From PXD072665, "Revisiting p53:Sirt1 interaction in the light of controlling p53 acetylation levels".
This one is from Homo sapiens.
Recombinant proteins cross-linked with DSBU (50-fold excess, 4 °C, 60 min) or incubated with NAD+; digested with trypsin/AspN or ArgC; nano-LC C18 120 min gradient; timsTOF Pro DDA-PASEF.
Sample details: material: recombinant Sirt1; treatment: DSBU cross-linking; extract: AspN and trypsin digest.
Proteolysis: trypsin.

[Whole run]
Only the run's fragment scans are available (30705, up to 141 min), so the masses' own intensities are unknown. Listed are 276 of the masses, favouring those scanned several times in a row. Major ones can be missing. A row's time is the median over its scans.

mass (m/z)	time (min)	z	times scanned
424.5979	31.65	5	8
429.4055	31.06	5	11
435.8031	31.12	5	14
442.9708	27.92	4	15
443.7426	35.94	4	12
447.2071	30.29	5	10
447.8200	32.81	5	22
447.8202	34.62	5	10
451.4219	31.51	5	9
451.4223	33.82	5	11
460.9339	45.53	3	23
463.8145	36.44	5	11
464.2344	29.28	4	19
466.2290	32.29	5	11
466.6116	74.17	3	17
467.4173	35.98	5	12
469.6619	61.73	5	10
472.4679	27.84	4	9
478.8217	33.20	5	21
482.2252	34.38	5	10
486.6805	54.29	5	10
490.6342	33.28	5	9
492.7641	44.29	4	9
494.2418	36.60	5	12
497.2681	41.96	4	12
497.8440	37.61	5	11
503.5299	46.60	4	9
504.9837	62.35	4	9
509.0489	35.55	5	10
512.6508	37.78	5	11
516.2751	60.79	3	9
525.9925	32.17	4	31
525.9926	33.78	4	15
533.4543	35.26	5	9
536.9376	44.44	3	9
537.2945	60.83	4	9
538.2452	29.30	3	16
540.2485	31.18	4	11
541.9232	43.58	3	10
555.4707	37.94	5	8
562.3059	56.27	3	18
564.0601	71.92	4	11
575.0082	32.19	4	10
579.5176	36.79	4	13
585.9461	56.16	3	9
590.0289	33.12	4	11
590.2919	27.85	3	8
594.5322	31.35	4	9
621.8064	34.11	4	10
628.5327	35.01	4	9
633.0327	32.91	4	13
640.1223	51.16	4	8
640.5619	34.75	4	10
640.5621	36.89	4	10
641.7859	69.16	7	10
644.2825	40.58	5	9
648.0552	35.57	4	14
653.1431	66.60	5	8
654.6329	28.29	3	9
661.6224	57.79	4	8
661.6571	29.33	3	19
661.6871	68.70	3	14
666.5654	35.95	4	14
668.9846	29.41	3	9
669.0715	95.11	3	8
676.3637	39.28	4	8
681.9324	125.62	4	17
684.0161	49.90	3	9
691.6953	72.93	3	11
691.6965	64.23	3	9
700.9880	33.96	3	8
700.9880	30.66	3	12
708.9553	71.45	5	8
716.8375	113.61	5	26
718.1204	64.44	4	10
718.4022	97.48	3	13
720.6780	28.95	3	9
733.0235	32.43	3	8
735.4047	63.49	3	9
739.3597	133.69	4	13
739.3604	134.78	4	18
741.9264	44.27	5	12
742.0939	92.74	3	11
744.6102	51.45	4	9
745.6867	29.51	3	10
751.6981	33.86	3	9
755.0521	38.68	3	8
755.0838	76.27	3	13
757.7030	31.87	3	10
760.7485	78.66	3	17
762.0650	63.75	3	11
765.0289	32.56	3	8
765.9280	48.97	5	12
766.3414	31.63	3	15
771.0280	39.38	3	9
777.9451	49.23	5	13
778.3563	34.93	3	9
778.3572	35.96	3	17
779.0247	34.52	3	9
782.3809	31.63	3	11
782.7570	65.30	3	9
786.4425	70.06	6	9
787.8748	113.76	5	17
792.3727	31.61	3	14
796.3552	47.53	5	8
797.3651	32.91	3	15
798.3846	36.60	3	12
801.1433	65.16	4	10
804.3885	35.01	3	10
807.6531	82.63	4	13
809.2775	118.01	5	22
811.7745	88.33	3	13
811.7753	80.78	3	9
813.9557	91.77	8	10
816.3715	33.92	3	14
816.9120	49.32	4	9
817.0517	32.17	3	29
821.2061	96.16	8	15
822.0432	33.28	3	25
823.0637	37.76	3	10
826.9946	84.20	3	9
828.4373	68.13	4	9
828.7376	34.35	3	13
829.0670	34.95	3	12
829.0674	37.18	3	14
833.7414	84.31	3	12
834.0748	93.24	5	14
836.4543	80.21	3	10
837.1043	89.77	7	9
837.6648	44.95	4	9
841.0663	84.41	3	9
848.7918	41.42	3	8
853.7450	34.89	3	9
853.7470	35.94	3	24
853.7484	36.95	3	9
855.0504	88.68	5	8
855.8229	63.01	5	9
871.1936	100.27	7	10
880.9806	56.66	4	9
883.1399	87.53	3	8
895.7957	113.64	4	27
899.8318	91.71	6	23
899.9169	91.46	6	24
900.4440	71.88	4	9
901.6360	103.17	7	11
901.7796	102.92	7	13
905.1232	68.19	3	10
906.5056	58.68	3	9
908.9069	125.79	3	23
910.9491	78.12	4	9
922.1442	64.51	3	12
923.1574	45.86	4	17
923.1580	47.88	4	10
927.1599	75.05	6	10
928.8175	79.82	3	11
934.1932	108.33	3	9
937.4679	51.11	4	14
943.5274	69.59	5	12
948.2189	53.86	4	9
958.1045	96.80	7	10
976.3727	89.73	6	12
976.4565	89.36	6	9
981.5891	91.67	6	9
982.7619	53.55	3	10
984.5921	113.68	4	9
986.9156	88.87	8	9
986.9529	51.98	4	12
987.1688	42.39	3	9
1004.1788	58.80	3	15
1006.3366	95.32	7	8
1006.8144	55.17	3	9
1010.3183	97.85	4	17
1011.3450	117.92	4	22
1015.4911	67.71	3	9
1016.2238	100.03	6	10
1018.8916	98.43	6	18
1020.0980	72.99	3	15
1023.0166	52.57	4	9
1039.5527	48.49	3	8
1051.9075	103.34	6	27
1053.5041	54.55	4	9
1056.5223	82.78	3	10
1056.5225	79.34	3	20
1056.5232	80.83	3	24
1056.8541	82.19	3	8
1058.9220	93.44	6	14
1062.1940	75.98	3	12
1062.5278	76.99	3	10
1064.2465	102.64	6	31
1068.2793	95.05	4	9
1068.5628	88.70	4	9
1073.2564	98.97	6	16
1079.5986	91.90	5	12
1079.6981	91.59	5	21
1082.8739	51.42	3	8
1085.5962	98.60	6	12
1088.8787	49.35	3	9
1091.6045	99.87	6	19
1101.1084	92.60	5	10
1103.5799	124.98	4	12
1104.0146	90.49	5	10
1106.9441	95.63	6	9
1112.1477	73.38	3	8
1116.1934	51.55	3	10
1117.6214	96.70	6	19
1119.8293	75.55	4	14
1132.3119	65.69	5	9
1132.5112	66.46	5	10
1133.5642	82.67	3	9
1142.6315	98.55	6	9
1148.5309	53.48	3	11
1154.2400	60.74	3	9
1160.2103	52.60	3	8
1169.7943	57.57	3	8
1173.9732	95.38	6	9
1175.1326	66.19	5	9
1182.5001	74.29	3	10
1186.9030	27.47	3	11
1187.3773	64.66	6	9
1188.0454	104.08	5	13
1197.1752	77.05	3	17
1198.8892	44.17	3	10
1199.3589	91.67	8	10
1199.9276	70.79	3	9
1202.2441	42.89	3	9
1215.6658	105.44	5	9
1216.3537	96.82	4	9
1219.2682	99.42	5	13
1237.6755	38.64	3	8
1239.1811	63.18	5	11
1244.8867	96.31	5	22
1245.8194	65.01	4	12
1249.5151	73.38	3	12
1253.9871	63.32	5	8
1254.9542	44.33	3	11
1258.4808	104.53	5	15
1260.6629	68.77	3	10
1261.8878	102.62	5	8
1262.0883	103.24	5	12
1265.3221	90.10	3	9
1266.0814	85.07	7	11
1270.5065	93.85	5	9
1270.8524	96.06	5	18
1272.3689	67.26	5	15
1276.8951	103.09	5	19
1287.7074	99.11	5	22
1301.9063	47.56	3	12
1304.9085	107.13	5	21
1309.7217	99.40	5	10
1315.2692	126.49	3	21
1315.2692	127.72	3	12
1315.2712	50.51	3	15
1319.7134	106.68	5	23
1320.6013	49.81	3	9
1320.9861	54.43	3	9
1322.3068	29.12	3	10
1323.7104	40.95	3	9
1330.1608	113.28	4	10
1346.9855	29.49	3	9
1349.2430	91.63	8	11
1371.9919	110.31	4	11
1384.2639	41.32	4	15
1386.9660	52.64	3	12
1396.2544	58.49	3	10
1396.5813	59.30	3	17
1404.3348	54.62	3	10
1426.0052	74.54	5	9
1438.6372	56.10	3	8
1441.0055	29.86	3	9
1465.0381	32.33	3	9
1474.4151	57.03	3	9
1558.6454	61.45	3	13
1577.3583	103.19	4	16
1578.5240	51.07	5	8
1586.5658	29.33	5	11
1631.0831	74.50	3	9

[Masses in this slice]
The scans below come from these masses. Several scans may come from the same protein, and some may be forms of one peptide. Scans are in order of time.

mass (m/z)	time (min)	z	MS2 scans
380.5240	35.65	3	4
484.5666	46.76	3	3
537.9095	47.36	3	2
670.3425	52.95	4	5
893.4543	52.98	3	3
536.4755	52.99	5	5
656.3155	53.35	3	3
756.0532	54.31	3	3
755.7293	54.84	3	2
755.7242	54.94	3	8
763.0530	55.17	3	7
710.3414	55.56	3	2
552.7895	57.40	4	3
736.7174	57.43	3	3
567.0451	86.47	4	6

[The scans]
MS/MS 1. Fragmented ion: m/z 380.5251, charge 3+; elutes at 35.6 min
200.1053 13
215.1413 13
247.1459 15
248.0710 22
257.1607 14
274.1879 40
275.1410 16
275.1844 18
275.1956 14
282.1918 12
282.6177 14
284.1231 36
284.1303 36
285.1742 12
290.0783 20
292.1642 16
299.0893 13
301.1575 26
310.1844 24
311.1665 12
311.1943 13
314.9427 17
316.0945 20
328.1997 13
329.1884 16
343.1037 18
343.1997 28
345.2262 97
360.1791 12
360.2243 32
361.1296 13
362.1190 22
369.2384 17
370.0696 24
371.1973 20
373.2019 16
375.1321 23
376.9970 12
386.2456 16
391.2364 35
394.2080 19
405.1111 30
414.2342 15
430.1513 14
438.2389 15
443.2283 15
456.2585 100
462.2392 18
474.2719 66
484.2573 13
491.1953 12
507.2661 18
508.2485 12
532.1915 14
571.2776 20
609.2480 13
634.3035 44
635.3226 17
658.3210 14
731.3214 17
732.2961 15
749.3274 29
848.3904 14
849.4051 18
Matched peaks: 257.1607 -> y2-17 | 274.1879 -> y2 | 275.1410 -> b2-17 | 292.1642 -> b2 | 328.1997 -> y3-17 | 343.1997 -> int KVD | 345.2262 -> y3 | 375.1321 -> int VDC(cam) | 391.2364 -> b3 | 405.1111 -> int DC(cam)E | 456.2585 -> y4-18 | 474.2719 -> y4 | 634.3035 -> y5 | 731.3214 -> y6-18 | 732.2961 -> y6-17 | 749.3274 -> y6 | 848.3904 -> y7
Peptide matches: {"YKVDC(cam)EAVR": "99%"}

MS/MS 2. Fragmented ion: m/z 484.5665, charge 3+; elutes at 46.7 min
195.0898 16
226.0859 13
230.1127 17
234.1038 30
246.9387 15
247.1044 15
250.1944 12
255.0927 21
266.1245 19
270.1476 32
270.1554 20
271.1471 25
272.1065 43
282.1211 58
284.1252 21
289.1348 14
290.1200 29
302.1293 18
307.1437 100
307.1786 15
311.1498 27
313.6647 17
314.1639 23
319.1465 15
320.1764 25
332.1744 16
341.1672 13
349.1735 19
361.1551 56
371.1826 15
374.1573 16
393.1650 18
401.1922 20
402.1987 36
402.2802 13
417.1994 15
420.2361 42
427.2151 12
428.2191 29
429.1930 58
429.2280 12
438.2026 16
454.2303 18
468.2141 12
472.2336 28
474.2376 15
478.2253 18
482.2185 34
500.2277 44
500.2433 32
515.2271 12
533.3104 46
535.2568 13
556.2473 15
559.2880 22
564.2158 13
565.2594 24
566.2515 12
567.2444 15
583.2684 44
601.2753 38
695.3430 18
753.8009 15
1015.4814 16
Matched peaks: 195.0898 -> b2 | 282.1211 -> b3 | 289.1348 -> y2-18 | 290.1200 -> y2-17 | 307.1437 -> y2 | 361.1551 -> int SC(cam)L | 401.1922 -> a4 | 417.1994 -> y7-18^2 | 429.1930 -> b4 | 468.2141 -> y8-17^2 | 472.2336 -> a5 | 474.2376 -> int SC(cam)LI | 482.2185 -> b5-18 | 500.2277 -> b5 | 533.3104 -> y4 | 583.2684 -> b6-18 | 601.2753 -> b6
Peptide matches: {"HGSFATASC(cam)LIC(cam)K": "99%"}

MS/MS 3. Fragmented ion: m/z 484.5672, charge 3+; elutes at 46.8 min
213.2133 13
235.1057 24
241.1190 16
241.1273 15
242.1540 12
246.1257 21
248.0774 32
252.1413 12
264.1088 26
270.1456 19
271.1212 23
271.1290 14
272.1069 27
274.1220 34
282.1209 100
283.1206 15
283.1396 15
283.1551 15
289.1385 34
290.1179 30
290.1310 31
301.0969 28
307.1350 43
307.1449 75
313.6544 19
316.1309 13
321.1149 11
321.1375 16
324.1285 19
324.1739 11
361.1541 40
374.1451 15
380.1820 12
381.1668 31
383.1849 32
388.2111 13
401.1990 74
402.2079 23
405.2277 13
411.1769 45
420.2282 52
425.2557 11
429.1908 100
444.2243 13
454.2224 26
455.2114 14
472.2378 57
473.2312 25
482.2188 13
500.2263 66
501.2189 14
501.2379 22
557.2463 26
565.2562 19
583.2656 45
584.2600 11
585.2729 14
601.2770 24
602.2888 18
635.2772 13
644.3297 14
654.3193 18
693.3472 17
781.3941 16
Same precursor as scan 2 and at about the same time. The peaks in common include that scan's b3, b4, b5, b6 and y2.
Matched peaks: 264.1088 -> b3-18 | 282.1209 -> b3 | 290.1179 -> y2-17 | 307.1449 -> y2 | 361.1541 -> int SC(cam)L | 411.1769 -> b4-18 | 420.2282 -> y3 | 429.1908 -> b4 | 482.2188 -> b5-18 | 500.2263 -> b5 | 583.2656 -> b6-18 | 601.2770 -> b6 | 693.3472 -> y5
Peptide matches: {"HGSFATASC(cam)LIC(cam)K": "99%"}

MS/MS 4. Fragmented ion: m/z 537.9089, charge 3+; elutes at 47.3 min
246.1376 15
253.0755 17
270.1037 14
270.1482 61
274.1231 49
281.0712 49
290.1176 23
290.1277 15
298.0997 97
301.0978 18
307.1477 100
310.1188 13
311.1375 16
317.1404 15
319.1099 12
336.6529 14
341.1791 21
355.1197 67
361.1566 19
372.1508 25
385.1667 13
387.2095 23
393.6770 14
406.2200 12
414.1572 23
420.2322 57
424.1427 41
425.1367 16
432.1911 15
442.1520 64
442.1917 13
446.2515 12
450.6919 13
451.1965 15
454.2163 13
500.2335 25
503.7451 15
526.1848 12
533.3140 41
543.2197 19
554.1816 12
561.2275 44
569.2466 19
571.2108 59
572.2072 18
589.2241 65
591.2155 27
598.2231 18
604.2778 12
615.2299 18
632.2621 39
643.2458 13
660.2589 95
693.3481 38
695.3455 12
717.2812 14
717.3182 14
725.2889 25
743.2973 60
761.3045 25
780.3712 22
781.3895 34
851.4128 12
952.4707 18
Compared with scan 3, this peptide measures about 160.03 Da heavier. Recurring here: scan 3's y2, y3 and y5. Moved by the same mass: that scan's b3 to 442.1520 (b4 here), b4 to 589.2241 (b5 here), b5 to 660.2589 (b6 here), b6 to 761.3045 (b7 here).
Matched peaks: 270.1037 -> a2 | 274.1231 -> int C(cam)L | 290.1176 -> y2-17 | 298.0997 -> b2 | 301.0978 -> int ASC(cam)-18 | 307.1477 -> y2 | 319.1099 -> int ASC(cam) | 355.1197 -> b3 | 361.1566 -> int SC(cam)L | 372.1508 -> b7-18^2 | 387.2095 -> int C(cam)LI | 414.1572 -> a4 | 420.2322 -> y3 | 424.1427 -> b4-18 | 432.1911 -> int ASC(cam)L | 442.1520 -> b4 | 503.7451 -> y9-17^2 | 533.3140 -> y4 | 561.2275 -> a5 | 571.2108 -> b5-18 | 589.2241 -> b5 | 632.2621 -> a6 | 660.2589 -> b6 | 693.3481 -> y5 | 743.2973 -> b7-18 | 761.3045 -> b7 | 780.3712 -> y6 | 851.4128 -> y7 | 952.4707 -> y8
Peptide matches: {"C(cam)HGSFATASC(cam)LIC(cam)K": "99%"}

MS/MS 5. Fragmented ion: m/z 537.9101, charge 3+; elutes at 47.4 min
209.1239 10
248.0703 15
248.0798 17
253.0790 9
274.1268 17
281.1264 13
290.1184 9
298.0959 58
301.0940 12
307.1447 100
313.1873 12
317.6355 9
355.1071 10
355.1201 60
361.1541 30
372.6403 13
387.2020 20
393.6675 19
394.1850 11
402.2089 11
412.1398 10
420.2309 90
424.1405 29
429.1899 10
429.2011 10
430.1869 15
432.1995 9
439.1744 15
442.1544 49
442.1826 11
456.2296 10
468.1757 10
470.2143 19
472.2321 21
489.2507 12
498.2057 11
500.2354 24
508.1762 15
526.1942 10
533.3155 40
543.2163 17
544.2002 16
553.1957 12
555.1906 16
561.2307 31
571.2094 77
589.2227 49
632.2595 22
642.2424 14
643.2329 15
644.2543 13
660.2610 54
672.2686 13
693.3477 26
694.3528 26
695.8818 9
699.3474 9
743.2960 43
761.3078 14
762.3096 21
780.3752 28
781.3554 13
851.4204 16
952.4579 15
Same precursor as scan 4 and at about the same time. Shared peaks include scan 4's b7, y2, y3, y4, y5, y6, y7 and y8.
Matched peaks: 248.0703 -> int SC(cam) | 290.1184 -> y2-17 | 298.0959 -> b2 | 307.1447 -> y2 | 355.1201 -> b3 | 361.1541 -> int SC(cam)L | 420.2309 -> y3 | 424.1405 -> b4-18 | 429.1899 -> int HGSF | 442.1544 -> b4 | 533.3155 -> y4 | 561.2307 -> a5 | 571.2094 -> b5-18 | 589.2227 -> b5 | 642.2424 -> b6-18 | 660.2610 -> b6 | 693.3477 -> y5 | 743.2960 -> b7-18 | 761.3078 -> b7 | 780.3752 -> y6 | 851.4204 -> y7 | 952.4579 -> y8
Peptide matches: {"C(cam)HGSFATASC(cam)LIC(cam)K": "99%"}

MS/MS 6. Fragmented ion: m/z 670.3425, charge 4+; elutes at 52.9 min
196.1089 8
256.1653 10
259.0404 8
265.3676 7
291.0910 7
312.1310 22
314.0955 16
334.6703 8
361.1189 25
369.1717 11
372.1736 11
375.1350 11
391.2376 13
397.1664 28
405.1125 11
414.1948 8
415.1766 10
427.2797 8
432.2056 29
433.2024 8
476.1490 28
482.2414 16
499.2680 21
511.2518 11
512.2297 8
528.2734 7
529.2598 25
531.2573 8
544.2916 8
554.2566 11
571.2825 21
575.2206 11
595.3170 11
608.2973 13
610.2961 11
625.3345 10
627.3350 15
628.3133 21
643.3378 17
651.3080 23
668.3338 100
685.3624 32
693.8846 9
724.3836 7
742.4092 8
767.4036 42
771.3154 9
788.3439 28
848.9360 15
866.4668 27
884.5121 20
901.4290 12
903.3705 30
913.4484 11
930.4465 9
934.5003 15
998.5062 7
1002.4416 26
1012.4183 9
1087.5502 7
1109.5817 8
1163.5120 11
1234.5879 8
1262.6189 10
Matched peaks: 334.6703 -> y5-17^2 | 361.1189 -> int C(cam)EA | 375.1350 -> int VDC(cam) | 391.2376 -> b3 | 414.1948 -> y3-18 | 415.1766 -> y3-17 | 432.2056 -> y3 | 571.2825 -> y4-17 | 628.3133 -> y10-17^2 | 668.3338 -> y5-17 | 685.3624 -> y5 | 767.4036 -> y6-17 | 848.9360 -> y14-17^2 | 866.4668 -> y7-17 | 998.5062 -> y17-17^2
Peptide matches: {"YKVDC(cam)EAVRGDIFNQVVPRC(cam)PR": "60%"}

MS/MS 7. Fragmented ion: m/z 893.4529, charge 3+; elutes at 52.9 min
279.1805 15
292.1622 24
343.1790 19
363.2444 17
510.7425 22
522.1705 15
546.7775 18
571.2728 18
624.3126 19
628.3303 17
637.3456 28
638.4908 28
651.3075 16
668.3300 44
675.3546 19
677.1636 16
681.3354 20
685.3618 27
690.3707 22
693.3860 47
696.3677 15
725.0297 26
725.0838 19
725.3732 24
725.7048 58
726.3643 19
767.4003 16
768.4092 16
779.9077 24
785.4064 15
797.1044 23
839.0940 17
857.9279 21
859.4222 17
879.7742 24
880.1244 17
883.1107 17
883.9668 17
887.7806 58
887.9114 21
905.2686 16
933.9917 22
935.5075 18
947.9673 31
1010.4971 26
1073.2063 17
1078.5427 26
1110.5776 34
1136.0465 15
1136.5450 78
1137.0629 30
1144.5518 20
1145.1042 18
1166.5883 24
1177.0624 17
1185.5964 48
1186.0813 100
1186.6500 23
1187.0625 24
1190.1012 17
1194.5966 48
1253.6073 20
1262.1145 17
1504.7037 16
Matched peaks: 292.1622 -> b2 | 343.1790 -> y5^2 | 363.2444 -> a3 | 571.2728 -> y4-17 | 628.3303 -> y10-17^2 | 668.3300 -> y5-17 | 685.3618 -> y5 | 693.3860 -> y11^2 | 767.4003 -> y6-17 | 839.0940 -> y21^3 | 887.7806 -> precursor-17^3 | 933.9917 -> y16-17^2 | 947.9673 -> b16^2 | 1078.5427 -> y18-17^2 | 1136.0465 -> y19-17^2 | 1144.5518 -> y19^2 | 1185.5964 -> y20-17^2
Peptide matches: {"YKVDC(cam)EAVRGDIFNQVVPRC(cam)PR": "60%"}

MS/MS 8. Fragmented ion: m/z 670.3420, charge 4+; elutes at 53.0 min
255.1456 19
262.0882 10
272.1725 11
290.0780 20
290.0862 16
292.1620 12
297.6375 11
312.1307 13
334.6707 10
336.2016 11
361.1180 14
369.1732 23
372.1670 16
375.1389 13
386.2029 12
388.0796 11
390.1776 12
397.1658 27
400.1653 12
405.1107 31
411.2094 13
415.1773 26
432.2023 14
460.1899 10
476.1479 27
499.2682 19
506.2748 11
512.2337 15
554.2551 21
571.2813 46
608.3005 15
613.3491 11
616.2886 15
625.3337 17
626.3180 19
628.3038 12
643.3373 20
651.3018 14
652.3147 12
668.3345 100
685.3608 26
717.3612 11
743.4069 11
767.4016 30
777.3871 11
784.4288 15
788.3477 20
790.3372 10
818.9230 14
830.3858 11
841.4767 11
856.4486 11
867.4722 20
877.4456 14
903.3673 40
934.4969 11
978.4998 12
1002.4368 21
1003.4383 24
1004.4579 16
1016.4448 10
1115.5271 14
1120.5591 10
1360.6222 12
Matched peaks: 255.1456 -> y2-17 | 272.1725 -> y2 | 292.1620 -> b2 | 334.6707 -> y5-17^2 | 361.1180 -> int C(cam)EA | 390.1776 -> int FNQ | 405.1107 -> int DC(cam)E | 415.1773 -> y3-17 | 432.2023 -> y3 | 460.1899 -> int C(cam)EAV | 476.1479 -> int DC(cam)EA | 506.2748 -> y8^2 | 571.2813 -> y4-17 | 668.3345 -> y5-17 | 685.3608 -> y5 | 767.4016 -> y6-17 | 777.3871 -> b13^2 | 784.4288 -> y6
Peptide matches: {"YKVDC(cam)EAVRGDIFNQVVPRC(cam)PR": "90%"}

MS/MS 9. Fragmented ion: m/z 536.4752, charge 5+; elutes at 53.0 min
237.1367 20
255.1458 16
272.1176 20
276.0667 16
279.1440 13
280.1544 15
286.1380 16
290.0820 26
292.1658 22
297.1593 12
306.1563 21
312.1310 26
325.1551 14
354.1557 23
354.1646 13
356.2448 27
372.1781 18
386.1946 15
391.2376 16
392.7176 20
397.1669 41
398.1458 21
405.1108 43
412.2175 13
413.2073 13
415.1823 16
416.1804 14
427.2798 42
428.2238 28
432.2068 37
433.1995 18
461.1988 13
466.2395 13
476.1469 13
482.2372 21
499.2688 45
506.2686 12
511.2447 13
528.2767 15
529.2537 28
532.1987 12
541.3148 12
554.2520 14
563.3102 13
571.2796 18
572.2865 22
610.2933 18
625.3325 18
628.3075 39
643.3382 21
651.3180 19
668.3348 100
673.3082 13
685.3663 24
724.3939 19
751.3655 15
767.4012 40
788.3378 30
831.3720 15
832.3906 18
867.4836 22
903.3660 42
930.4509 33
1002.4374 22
Same neutral mass as scan 8, in a different charge state and at about the same time. The peaks in common include scan 8's b2, y3 and y5.
Matched peaks: 255.1458 -> y2-17 | 286.1380 -> y4-17^2 | 292.1658 -> b2 | 391.2376 -> b3 | 392.7176 -> y6^2 | 405.1108 -> int DC(cam)E | 415.1823 -> y3-17 | 432.2068 -> y3 | 476.1469 -> int DC(cam)EA | 506.2686 -> b4 | 563.3102 -> y9^2 | 571.2796 -> y4-17 | 668.3348 -> y5-17 | 685.3663 -> y5 | 767.4012 -> y6-17
Peptide matches: {"YKVDC(cam)EAVRGDIFNQVVPRC(cam)PR": "90%"}

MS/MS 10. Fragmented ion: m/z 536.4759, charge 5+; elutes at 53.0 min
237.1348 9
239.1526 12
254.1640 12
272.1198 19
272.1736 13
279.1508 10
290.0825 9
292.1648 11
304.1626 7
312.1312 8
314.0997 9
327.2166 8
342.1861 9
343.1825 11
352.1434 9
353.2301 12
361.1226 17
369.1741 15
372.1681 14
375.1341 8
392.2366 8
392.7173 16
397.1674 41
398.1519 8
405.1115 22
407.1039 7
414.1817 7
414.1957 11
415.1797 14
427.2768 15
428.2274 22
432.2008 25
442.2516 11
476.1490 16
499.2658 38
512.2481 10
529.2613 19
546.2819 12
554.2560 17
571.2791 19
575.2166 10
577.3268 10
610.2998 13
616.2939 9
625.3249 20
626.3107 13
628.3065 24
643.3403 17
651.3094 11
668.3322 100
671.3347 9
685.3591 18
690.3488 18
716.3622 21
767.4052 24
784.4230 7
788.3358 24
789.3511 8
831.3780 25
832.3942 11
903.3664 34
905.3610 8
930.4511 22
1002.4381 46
Same precursor as scan 9 and at about the same time. The peaks in common include that scan's b2, y3, y5 and y6^2.
Matched peaks: 254.1640 -> y2-18 | 272.1736 -> y2 | 292.1648 -> b2 | 327.2166 -> int AVR | 343.1825 -> y5^2 | 353.2301 -> int VPR | 375.1341 -> int VDC(cam) | 392.7173 -> y6^2 | 405.1115 -> int DC(cam)E | 414.1957 -> y3-18 | 415.1797 -> y3-17 | 428.2274 -> int VRGD | 432.2008 -> y3 | 442.2516 -> y7^2 | 476.1490 -> int DC(cam)EA | 571.2791 -> y4-17 | 668.3322 -> y5-17 | 685.3591 -> y5 | 767.4052 -> y6-17 | 784.4230 -> y6
Peptide matches: {"YKVDC(cam)EAVRGDIFNQVVPRC(cam)PR": "90%"}

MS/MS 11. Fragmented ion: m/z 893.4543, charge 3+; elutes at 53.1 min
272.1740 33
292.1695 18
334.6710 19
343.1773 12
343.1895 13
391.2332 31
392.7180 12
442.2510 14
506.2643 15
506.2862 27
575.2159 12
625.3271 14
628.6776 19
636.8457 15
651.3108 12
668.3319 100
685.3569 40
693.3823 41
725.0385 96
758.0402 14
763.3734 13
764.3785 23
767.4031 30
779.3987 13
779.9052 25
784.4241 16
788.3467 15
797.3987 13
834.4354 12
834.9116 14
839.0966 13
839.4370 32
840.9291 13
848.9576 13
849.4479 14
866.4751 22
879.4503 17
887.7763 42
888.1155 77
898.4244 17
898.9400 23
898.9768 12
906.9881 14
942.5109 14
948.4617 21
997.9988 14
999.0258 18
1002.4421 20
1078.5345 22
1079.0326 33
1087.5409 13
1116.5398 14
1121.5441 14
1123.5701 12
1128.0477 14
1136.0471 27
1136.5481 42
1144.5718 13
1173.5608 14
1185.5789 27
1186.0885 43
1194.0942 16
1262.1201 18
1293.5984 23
The same neutral mass as scan 9, in a different charge state and at about the same time. Recurring here: scan 9's b2, b3, b4, y5 and y6^2.
Matched peaks: 272.1740 -> y2 | 292.1695 -> b2 | 334.6710 -> y5-17^2 | 343.1773 -> y5^2 | 391.2332 -> b3 | 392.7180 -> y6^2 | 442.2510 -> y7^2 | 506.2643 -> b4 | 506.2862 -> y8^2 | 636.8457 -> y10^2 | 668.3319 -> y5-17 | 685.3569 -> y5 | 693.3823 -> y11^2 | 763.3734 -> y19^3 | 767.4031 -> y6-17 | 779.3987 -> y13^2 | 784.4241 -> y6 | 839.0966 -> y21^3 | 839.4370 -> y21^3 iso1 | 866.4751 -> y7-17 | 887.7763 -> precursor-17^3 | 888.1155 -> precursor-17^3 iso1 | 898.4244 -> b15^2 | 906.9881 -> y15^2 | 942.5109 -> y16^2 | 1078.5345 -> y18-17^2 | 1079.0326 -> y18-17^2 iso1 | 1121.5441 -> b9 | 1136.0471 -> y19-17^2 | 1136.5481 -> y19-17^2 iso1 | 1144.5718 -> y19^2 | 1185.5789 -> y20-17^2 | 1186.0885 -> y20-17^2 iso1 | 1194.0942 -> y20^2 | 1293.5984 -> b11
Peptide matches: {"YKVDC(cam)EAVRGDIFNQVVPRC(cam)PR": "98%"}

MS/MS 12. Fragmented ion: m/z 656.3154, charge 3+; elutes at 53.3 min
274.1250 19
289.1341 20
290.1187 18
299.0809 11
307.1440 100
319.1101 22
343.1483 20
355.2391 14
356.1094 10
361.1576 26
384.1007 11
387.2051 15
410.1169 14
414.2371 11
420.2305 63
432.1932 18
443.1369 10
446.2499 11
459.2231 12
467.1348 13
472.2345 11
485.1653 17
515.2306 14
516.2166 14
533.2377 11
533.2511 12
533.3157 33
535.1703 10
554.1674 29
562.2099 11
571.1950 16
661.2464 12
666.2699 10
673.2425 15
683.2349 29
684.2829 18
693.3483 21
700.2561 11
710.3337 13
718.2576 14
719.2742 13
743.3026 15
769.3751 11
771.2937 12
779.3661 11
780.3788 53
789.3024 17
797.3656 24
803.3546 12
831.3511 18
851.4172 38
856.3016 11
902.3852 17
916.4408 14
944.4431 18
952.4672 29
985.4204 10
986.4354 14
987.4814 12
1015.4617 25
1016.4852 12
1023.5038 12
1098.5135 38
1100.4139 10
Relative to scan 5, this peptide measures about 355.22 Da heavier. Shared peaks include that scan's y2, y3, y4, y5, y6, y7 and y8. Shifted by that mass: that scan's b3 to 710.3337 (b6 here), b4 to 797.3656 (b7 here), b5 to 944.4431 (b8 here).
Matched peaks: 274.1250 -> int C(cam)L | 289.1341 -> y2-18 | 290.1187 -> y2-17 | 307.1440 -> y2 | 319.1101 -> int ASC(cam) | 343.1483 -> int SC(cam)L-18 | 361.1576 -> int SC(cam)L | 420.2305 -> y3 | 432.1932 -> int ASC(cam)L | 533.3157 -> y4 | 693.3483 -> y5 | 710.3337 -> b6 | 769.3751 -> a7 | 780.3788 -> y6 | 797.3656 -> b7 | 851.4172 -> y7 | 916.4408 -> a8 | 944.4431 -> b8 | 952.4672 -> y8 | 1023.5038 -> y9 | 1098.5135 -> b10-18
Peptide matches: {"IIQ(deam)C(cam)HGSFATASC(cam)LIC(cam)K": "85%"}

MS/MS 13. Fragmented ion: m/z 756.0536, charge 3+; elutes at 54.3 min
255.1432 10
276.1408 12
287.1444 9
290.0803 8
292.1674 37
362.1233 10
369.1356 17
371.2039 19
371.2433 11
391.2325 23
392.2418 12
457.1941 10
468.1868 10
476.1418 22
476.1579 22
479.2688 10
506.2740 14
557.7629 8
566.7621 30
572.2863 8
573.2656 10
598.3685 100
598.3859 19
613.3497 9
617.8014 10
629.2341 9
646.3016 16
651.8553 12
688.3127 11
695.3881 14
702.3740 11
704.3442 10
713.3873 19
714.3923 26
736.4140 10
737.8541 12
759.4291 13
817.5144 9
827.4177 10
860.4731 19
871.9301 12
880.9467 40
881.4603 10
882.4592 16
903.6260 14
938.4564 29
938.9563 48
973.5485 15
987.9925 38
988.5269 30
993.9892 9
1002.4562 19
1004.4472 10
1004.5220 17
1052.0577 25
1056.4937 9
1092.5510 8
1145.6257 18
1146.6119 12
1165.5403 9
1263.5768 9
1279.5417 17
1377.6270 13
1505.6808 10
Relative to scan 11, the neutral mass is about 412.20 Da lighter. The peaks in common include scan 11's b2 and b3. Shifted by that mass, divided by the ion's charge: that scan's y16^2 to 736.4140 (y13^2 here), y19^2 to 938.4564 (y16^2 here), y20^2 to 987.9925 (y17^2 here).
Matched peaks: 255.1432 -> y2-17 | 292.1674 -> b2 | 371.2433 -> y3 | 391.2325 -> b3 | 598.3685 -> y5 | 713.3873 -> y6 | 736.4140 -> y13^2 | 860.4731 -> y7 | 871.9301 -> y15-18^2 | 880.9467 -> y15^2 | 938.4564 -> y16^2 | 938.9563 -> y16^2 iso1 | 973.5485 -> y8 | 987.9925 -> y17^2
Peptide matches: {"YKVDC(cam)EAVRGDIFN(deam)QVVPR": "98%"}

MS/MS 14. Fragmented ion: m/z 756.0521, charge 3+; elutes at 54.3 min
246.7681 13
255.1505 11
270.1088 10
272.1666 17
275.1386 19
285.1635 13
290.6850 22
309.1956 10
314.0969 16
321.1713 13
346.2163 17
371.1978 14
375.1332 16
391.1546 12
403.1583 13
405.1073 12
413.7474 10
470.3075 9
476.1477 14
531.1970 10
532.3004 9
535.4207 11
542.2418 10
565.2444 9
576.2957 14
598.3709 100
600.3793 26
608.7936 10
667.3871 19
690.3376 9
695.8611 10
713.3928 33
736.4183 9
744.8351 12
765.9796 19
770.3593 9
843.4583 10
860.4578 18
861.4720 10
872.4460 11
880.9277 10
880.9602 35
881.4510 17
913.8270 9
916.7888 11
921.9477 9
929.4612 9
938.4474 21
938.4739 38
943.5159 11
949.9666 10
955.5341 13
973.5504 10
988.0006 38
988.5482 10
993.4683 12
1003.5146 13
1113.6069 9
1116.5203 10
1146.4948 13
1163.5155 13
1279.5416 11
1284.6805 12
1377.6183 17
The same precursor as scan 13 and at about the same time. The peaks in common include that scan's y5, y6, y7, y8, y13^2, y15^2, y16^2 and y17^2.
Matched peaks: 272.1666 -> y2 | 275.1386 -> b2-17 | 375.1332 -> int VDC(cam) | 405.1073 -> int DC(cam)E | 470.3075 -> y4 | 598.3709 -> y5 | 713.3928 -> y6 | 736.4183 -> y13^2 | 860.4578 -> y7 | 880.9277 -> y15^2 | 929.4612 -> y16-18^2 | 938.4474 -> y16^2 | 973.5504 -> y8 | 988.0006 -> y17^2 | 1284.6805 -> y11-17
Peptide matches: {"YKVDC(cam)EAVRGDIFN(deam)QVVPR": "95%", "YKVDC(cam)EAVRGDIFNQ(deam)VVPR": "5%"}

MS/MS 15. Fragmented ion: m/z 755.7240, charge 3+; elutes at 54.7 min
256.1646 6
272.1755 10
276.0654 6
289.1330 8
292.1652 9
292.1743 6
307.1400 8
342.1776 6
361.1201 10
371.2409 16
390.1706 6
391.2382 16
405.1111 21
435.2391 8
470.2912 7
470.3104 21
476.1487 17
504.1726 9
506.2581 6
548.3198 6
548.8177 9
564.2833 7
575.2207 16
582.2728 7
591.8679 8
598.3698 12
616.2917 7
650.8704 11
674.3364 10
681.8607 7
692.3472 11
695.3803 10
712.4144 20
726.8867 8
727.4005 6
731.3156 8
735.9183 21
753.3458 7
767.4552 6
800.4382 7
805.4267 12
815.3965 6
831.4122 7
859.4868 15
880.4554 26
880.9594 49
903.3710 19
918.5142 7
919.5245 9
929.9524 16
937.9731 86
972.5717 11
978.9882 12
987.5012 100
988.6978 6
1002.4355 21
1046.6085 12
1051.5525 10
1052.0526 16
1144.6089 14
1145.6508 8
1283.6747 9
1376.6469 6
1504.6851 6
Relative to scan 14, this peptide measures about 0.98 Da lighter. Shared peaks include scan 14's y4 and y5. Moved by the same mass, divided by the ion's charge: scan 14's y6 to 712.4144, y7 to 859.4868, y8 to 972.5717, y13^2 to 735.9183, y15^2 to 880.4554.
Matched peaks: 272.1755 -> y2 | 276.0654 -> int DC(cam) | 292.1652 -> b2 | 342.1776 -> int NQV | 361.1201 -> int C(cam)EA | 371.2409 -> y3 | 391.2382 -> b3 | 405.1111 -> int DC(cam)E | 470.3104 -> y4 | 476.1487 -> int DC(cam)EA | 506.2581 -> b4 | 598.3698 -> y5 | 650.8704 -> y11^2 | 695.3803 -> y6-17 | 712.4144 -> y6 | 727.4005 -> y13-17^2 | 735.9183 -> y13^2 | 800.4382 -> y14^2 | 859.4868 -> y7 | 880.4554 -> y15^2 | 880.9594 -> y15^2 iso1 | 937.9731 -> y16^2 | 972.5717 -> y8 | 978.9882 -> y17-17^2 | 987.5012 -> y17^2 | 1051.5525 -> y18^2 | 1052.0526 -> y18^2 iso1 | 1144.6089 -> y10 | 1283.6747 -> y11-17
Peptide matches: {"YKVDC(cam)EAVRGDIFNQVVPR": "99%"}

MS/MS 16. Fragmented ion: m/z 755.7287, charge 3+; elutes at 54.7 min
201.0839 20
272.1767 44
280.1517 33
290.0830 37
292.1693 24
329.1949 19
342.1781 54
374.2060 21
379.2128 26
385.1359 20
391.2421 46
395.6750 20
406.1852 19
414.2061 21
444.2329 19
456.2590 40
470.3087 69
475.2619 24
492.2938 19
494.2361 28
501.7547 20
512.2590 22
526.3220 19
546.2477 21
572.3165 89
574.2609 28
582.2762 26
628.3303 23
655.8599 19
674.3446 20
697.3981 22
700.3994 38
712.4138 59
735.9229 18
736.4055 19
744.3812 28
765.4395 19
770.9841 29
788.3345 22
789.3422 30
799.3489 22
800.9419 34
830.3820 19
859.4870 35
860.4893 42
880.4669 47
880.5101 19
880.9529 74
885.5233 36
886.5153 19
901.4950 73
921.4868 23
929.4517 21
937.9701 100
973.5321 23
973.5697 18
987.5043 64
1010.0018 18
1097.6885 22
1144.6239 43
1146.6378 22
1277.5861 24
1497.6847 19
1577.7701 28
Same precursor as scan 15 and at about the same time. Shared peaks include that scan's y4, y6, y7, y10, y13^2, y15^2, y16^2 and y17^2.
Matched peaks: 272.1767 -> y2 | 292.1693 -> b2 | 342.1781 -> int NQV | 374.2060 -> b3-17 | 391.2421 -> b3 | 456.2590 -> int EAVR | 470.3087 -> y4 | 700.3994 -> y12^2 | 712.4138 -> y6 | 735.9229 -> y13^2 | 859.4870 -> y7 | 880.4669 -> y15^2 | 929.4517 -> y16-17^2 | 937.9701 -> y16^2 | 987.5043 -> y17^2 | 1144.6239 -> y10
Peptide matches: {"YKVDC(cam)EAVRGDIFNQVVPR": "99%"}

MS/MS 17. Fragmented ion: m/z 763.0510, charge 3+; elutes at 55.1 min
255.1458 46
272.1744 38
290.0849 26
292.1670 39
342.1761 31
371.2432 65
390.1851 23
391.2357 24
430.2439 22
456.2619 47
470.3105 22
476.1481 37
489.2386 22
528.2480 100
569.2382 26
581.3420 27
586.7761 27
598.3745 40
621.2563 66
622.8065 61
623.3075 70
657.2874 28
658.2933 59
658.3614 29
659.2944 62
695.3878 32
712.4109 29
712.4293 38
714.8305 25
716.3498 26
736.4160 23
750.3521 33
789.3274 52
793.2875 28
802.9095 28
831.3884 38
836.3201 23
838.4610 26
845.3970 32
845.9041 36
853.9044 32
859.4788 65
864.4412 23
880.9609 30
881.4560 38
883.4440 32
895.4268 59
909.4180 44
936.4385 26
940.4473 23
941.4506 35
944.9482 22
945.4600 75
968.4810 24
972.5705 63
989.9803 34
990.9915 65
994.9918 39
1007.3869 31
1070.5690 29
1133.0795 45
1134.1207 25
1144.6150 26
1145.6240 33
Against scan 16, this peptide measures about 21.97 Da heavier. The peaks in common include scan 16's b2, b3, y2, y4, y6, y7 and y10.
Matched peaks: 255.1458 -> y2-17 | 272.1744 -> y2 | 292.1670 -> b2 | 342.1761 -> int NQV | 371.2432 -> y3 | 391.2357 -> b3 | 430.2439 -> y7^2 | 456.2619 -> int EAVR | 470.3105 -> y4 | 528.2480 -> b4 | 581.3420 -> y5-17 | 598.3745 -> y5 | 658.2933 -> b11^2 | 695.3878 -> y6-17 | 712.4109 -> y6 | 714.8305 -> b12^2 | 845.3970 -> b14^2 | 845.9041 -> b14^2 iso1 | 859.4788 -> y7 | 909.4180 -> b15^2 | 940.4473 -> y16-17^2 | 972.5705 -> y8 | 989.9803 -> y17-17^2 | 1070.5690 -> y9-17 | 1144.6150 -> y10 | 1145.6240 -> y10 iso1
Peptide matches: {"YKVDC(cam)EAVRGDIFNQVVPR + a sodium ion in place of a proton (+21.982 Da) (site open)": "90%"}

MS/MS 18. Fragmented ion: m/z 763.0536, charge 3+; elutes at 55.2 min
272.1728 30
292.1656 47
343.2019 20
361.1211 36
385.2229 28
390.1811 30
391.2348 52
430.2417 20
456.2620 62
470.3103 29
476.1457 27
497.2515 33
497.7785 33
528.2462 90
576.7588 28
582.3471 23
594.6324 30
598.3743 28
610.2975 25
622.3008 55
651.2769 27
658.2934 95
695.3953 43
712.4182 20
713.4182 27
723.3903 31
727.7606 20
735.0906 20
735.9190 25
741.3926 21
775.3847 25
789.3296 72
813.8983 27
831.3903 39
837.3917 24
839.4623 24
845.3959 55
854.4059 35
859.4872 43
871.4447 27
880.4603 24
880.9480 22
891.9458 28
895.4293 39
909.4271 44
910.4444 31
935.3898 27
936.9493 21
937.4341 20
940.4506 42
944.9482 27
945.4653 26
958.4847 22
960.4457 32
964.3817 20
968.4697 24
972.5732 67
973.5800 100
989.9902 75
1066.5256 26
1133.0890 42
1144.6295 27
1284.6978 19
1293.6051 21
Same precursor as scan 17 and at about the same time. Recurring here: scan 17's y2, y4, y5, y6, y7, y7^2, y8 and y10.
Matched peaks: 272.1728 -> y2 | 292.1656 -> b2 | 361.1211 -> int C(cam)EA | 390.1811 -> int FNQ | 391.2348 -> b3 | 430.2417 -> y7^2 | 456.2620 -> int EAVR | 470.3103 -> y4 | 528.2462 -> b4 | 598.3743 -> y5 | 658.2934 -> b11^2 | 695.3953 -> y6-17 | 712.4182 -> y6 | 735.9190 -> y13^2 | 845.3959 -> b14^2 | 859.4872 -> y7 | 871.4447 -> y15-18^2 | 880.4603 -> y15^2 | 909.4271 -> b15^2 | 940.4506 -> y16-17^2 | 972.5732 -> y8 | 989.9902 -> y17-17^2 | 1144.6295 -> y10
Peptide matches: {"YKVDC(cam)EAVRGDIFNQVVPR with a sodium ion in place of a proton (+21.982 Da); the site is not settled": "90%"}

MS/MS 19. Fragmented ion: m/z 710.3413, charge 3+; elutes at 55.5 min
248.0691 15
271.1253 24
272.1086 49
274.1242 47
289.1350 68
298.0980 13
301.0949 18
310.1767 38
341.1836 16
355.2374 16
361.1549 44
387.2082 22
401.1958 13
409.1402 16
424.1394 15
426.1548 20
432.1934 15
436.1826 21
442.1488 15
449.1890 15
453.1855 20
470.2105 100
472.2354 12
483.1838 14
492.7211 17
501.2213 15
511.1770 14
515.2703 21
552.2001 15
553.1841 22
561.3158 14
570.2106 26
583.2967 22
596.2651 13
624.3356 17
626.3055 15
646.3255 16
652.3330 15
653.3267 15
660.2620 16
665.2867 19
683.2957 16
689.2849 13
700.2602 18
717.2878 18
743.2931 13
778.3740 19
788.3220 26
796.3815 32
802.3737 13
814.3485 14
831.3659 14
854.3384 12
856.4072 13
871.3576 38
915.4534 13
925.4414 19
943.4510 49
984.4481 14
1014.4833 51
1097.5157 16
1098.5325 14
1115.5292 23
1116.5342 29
Matched peaks: 310.1767 -> y2 | 355.2374 -> b3 | 361.1549 -> int SC(cam)L | 387.2082 -> int C(cam)LI | 426.1548 -> int QC(cam)H | 432.1934 -> int ASC(cam)L | 453.1855 -> y3-17 | 470.2105 -> y3 | 472.2354 -> b8^2 | 483.1838 -> int QC(cam)HG | 515.2703 -> b4 | 583.2967 -> y4 | 624.3356 -> a5 | 652.3330 -> b5 | 778.3740 -> b7-18 | 796.3815 -> b7 | 856.4072 -> y6 | 915.4534 -> a8 | 925.4414 -> b8-18 | 943.4510 -> b8 | 1014.4833 -> b9 | 1097.5157 -> b10-18 | 1098.5325 -> b10-17 | 1115.5292 -> b10 | 1116.5342 -> b10 iso1
Peptide matches: {"IIQC(cam)HGSFATASC(cam)LIC(cam)KY": "99%"}

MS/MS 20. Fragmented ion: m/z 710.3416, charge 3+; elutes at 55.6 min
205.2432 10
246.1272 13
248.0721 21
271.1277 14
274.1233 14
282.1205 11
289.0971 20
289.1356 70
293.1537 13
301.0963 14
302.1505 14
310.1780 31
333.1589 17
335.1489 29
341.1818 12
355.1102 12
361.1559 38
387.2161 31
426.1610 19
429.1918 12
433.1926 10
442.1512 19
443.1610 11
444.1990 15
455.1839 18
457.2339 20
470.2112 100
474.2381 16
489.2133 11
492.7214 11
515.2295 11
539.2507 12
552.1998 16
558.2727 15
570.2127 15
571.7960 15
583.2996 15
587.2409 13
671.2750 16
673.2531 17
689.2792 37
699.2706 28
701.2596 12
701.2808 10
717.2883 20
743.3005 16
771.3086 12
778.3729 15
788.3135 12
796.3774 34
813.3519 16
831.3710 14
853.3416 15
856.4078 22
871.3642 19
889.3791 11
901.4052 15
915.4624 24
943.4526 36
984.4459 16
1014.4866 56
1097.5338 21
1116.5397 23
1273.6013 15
The same precursor as scan 19 and at about the same time. Shared peaks include that scan's b7, b8, b9, y2, y3, y4 and y6.
Matched peaks: 282.1205 -> int HGS | 293.1537 -> y2-17 | 310.1780 -> y2 | 361.1559 -> int SC(cam)L | 426.1610 -> int QC(cam)H | 429.1918 -> int HGSF | 442.1512 -> int C(cam)HGS | 470.2112 -> y3 | 474.2381 -> int SC(cam)LI | 558.2727 -> b10^2 | 583.2996 -> y4 | 778.3729 -> b7-18 | 796.3774 -> b7 | 856.4078 -> y6 | 901.4052 -> b16-18^2 | 915.4624 -> a8 | 943.4526 -> b8 | 1014.4866 -> b9 | 1097.5338 -> b10-18 | 1273.6013 -> b12
Peptide matches: {"IIQC(cam)HGSFATASC(cam)LIC(cam)KY": "90%"}

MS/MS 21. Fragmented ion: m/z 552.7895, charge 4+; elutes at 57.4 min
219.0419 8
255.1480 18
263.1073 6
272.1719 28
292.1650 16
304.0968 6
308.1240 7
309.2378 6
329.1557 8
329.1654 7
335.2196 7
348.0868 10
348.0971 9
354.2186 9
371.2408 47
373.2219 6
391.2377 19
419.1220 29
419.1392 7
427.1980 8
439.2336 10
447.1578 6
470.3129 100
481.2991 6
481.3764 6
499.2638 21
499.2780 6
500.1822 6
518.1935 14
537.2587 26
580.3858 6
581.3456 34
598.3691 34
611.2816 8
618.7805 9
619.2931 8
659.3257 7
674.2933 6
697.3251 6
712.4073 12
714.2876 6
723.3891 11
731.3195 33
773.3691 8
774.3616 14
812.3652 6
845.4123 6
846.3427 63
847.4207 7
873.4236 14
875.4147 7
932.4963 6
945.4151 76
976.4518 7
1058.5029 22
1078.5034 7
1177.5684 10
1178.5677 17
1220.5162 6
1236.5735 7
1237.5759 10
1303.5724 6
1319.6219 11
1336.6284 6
Compared with scan 15, this peptide measures about 57.02 Da lighter. Shared peaks include that scan's b2, b3, y2, y3, y4, y5 and y6.
Matched peaks: 255.1480 -> y2-17 | 272.1719 -> y2 | 292.1650 -> b2 | 304.0968 -> int CEA | 329.1557 -> int RGD | 348.0868 -> int DCE | 354.2186 -> y3-17 | 371.2408 -> y3 | 373.2219 -> b3-18 | 391.2377 -> b3 | 419.1220 -> int DCEA | 447.1578 -> int VDCE | 470.3129 -> y4 | 581.3456 -> y5-17 | 598.3691 -> y5 | 618.7805 -> b11^2 | 712.4073 -> y6 | 1236.5735 -> b11 | 1237.5759 -> b11 iso1
Peptide matches: {"YKVDCEAVRGDIFNQVVPR": "90%"}

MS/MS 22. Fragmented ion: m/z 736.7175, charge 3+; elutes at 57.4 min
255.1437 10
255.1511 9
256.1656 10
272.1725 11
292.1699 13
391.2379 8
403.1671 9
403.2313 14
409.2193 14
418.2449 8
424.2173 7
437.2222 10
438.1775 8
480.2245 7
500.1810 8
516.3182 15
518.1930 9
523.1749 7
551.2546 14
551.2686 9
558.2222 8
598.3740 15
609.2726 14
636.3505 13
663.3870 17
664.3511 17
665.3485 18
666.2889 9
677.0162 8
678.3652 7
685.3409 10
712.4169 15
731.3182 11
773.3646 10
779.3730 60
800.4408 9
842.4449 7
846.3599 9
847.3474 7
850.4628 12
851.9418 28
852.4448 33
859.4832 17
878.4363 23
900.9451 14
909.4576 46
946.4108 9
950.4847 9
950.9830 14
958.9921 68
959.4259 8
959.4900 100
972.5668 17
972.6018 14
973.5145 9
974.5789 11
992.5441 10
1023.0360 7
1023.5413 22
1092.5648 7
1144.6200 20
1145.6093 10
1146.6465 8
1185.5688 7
The same neutral mass as scan 21, at another charge and at about the same time. Shared peaks include that scan's b2, b3, y2, y5 and y6.
Matched peaks: 255.1437 -> y2-17 | 272.1725 -> y2 | 292.1699 -> b2 | 391.2379 -> b3 | 403.1671 -> int CEAV | 598.3740 -> y5 | 609.2726 -> b5 | 712.4169 -> y6 | 800.4408 -> y14^2 | 842.4449 -> y7-17 | 851.9418 -> y15^2 | 852.4448 -> y15^2 iso1 | 859.4832 -> y7 | 900.9451 -> y16-17^2 | 909.4576 -> y16^2 | 950.4847 -> y17-17^2 | 950.9830 -> y17-17^2 iso1 | 958.9921 -> y17^2 | 959.4900 -> y17^2 iso1 | 972.5668 -> y8 | 1023.0360 -> y18^2 | 1144.6200 -> y10
Peptide matches: {"YKVDCEAVRGDIFNQVVPR": "99%"}

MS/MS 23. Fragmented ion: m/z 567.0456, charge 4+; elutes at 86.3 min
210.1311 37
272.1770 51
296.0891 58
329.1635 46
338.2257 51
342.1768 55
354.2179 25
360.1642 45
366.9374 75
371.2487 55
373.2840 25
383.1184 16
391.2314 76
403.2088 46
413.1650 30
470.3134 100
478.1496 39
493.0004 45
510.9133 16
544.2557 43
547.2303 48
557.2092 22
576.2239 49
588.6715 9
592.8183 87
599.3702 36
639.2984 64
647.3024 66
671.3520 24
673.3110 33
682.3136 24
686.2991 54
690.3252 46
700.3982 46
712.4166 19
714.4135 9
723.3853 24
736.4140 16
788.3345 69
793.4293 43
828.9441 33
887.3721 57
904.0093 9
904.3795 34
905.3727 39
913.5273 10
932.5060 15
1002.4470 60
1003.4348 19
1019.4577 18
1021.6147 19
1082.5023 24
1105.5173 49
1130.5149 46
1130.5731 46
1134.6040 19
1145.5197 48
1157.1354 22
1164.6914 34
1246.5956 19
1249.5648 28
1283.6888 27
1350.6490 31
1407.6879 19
The same neutral mass as scan 15, in a different charge state, but 32 min later. The peaks in common include that scan's b3, y2, y3, y4 and y6.
Matched peaks: 272.1770 -> y2 | 354.2179 -> y3-17 | 371.2487 -> y3 | 391.2314 -> b3 | 470.3134 -> y4 | 647.3024 -> b11^2 | 700.3982 -> y12^2 | 712.4166 -> y6 | 1283.6888 -> y11-17
Peptide matches: {"YKVDC(cam)EAVRGDIFNQVVPR": "90%"}

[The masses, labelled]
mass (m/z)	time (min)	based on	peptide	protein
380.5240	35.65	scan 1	YKVDC(cam)EAVR	SIRT1
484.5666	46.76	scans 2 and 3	HGSFATASC(cam)LIC(cam)K	SIRT1
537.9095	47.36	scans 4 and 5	C(cam)HGSFATASC(cam)LIC(cam)K	SIRT1
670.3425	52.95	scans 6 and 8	YKVDC(cam)EAVRGDIFNQVVPRC(cam)PR	SIRT1
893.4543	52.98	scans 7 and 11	YKVDC(cam)EAVRGDIFNQVVPRC(cam)PR	SIRT1
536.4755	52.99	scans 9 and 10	YKVDC(cam)EAVRGDIFNQVVPRC(cam)PR	SIRT1
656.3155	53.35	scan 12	IIQ(deam)C(cam)HGSFATASC(cam)LIC(cam)K	SIRT1
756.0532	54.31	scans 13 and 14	YKVDC(cam)EAVRGDIFN(deam)QVVPR	SIRT1
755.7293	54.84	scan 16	YKVDC(cam)EAVRGDIFNQVVPR	SIRT1
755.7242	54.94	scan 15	YKVDC(cam)EAVRGDIFNQVVPR	SIRT1
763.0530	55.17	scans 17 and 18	YKVDC(cam)EAVRGDIFNQVVPR plus a sodium ion in place of a proton (+21.982 Da), site not determined	SIRT1
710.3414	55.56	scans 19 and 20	IIQC(cam)HGSFATASC(cam)LIC(cam)KY	SIRT1
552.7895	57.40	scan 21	YKVDCEAVRGDIFNQVVPR	SIRT1
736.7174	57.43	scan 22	YKVDCEAVRGDIFNQVVPR	SIRT1
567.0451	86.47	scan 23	YKVDC(cam)EAVRGDIFNQVVPR	SIRT1

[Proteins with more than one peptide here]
- Scans 1, 2, 3, 4, 5, 8, 9, 10, 11, 12, 13, 14, 15, 16, 17, 18, 19, 20, 21, 22 and 23: 7 peptides of NAD-dependent protein deacetylase sirtuin-1 (SIRT1, Q96EB6). These scans cover residues 359-397 of its 747 residues. Scans 6 and 7 may belong here too.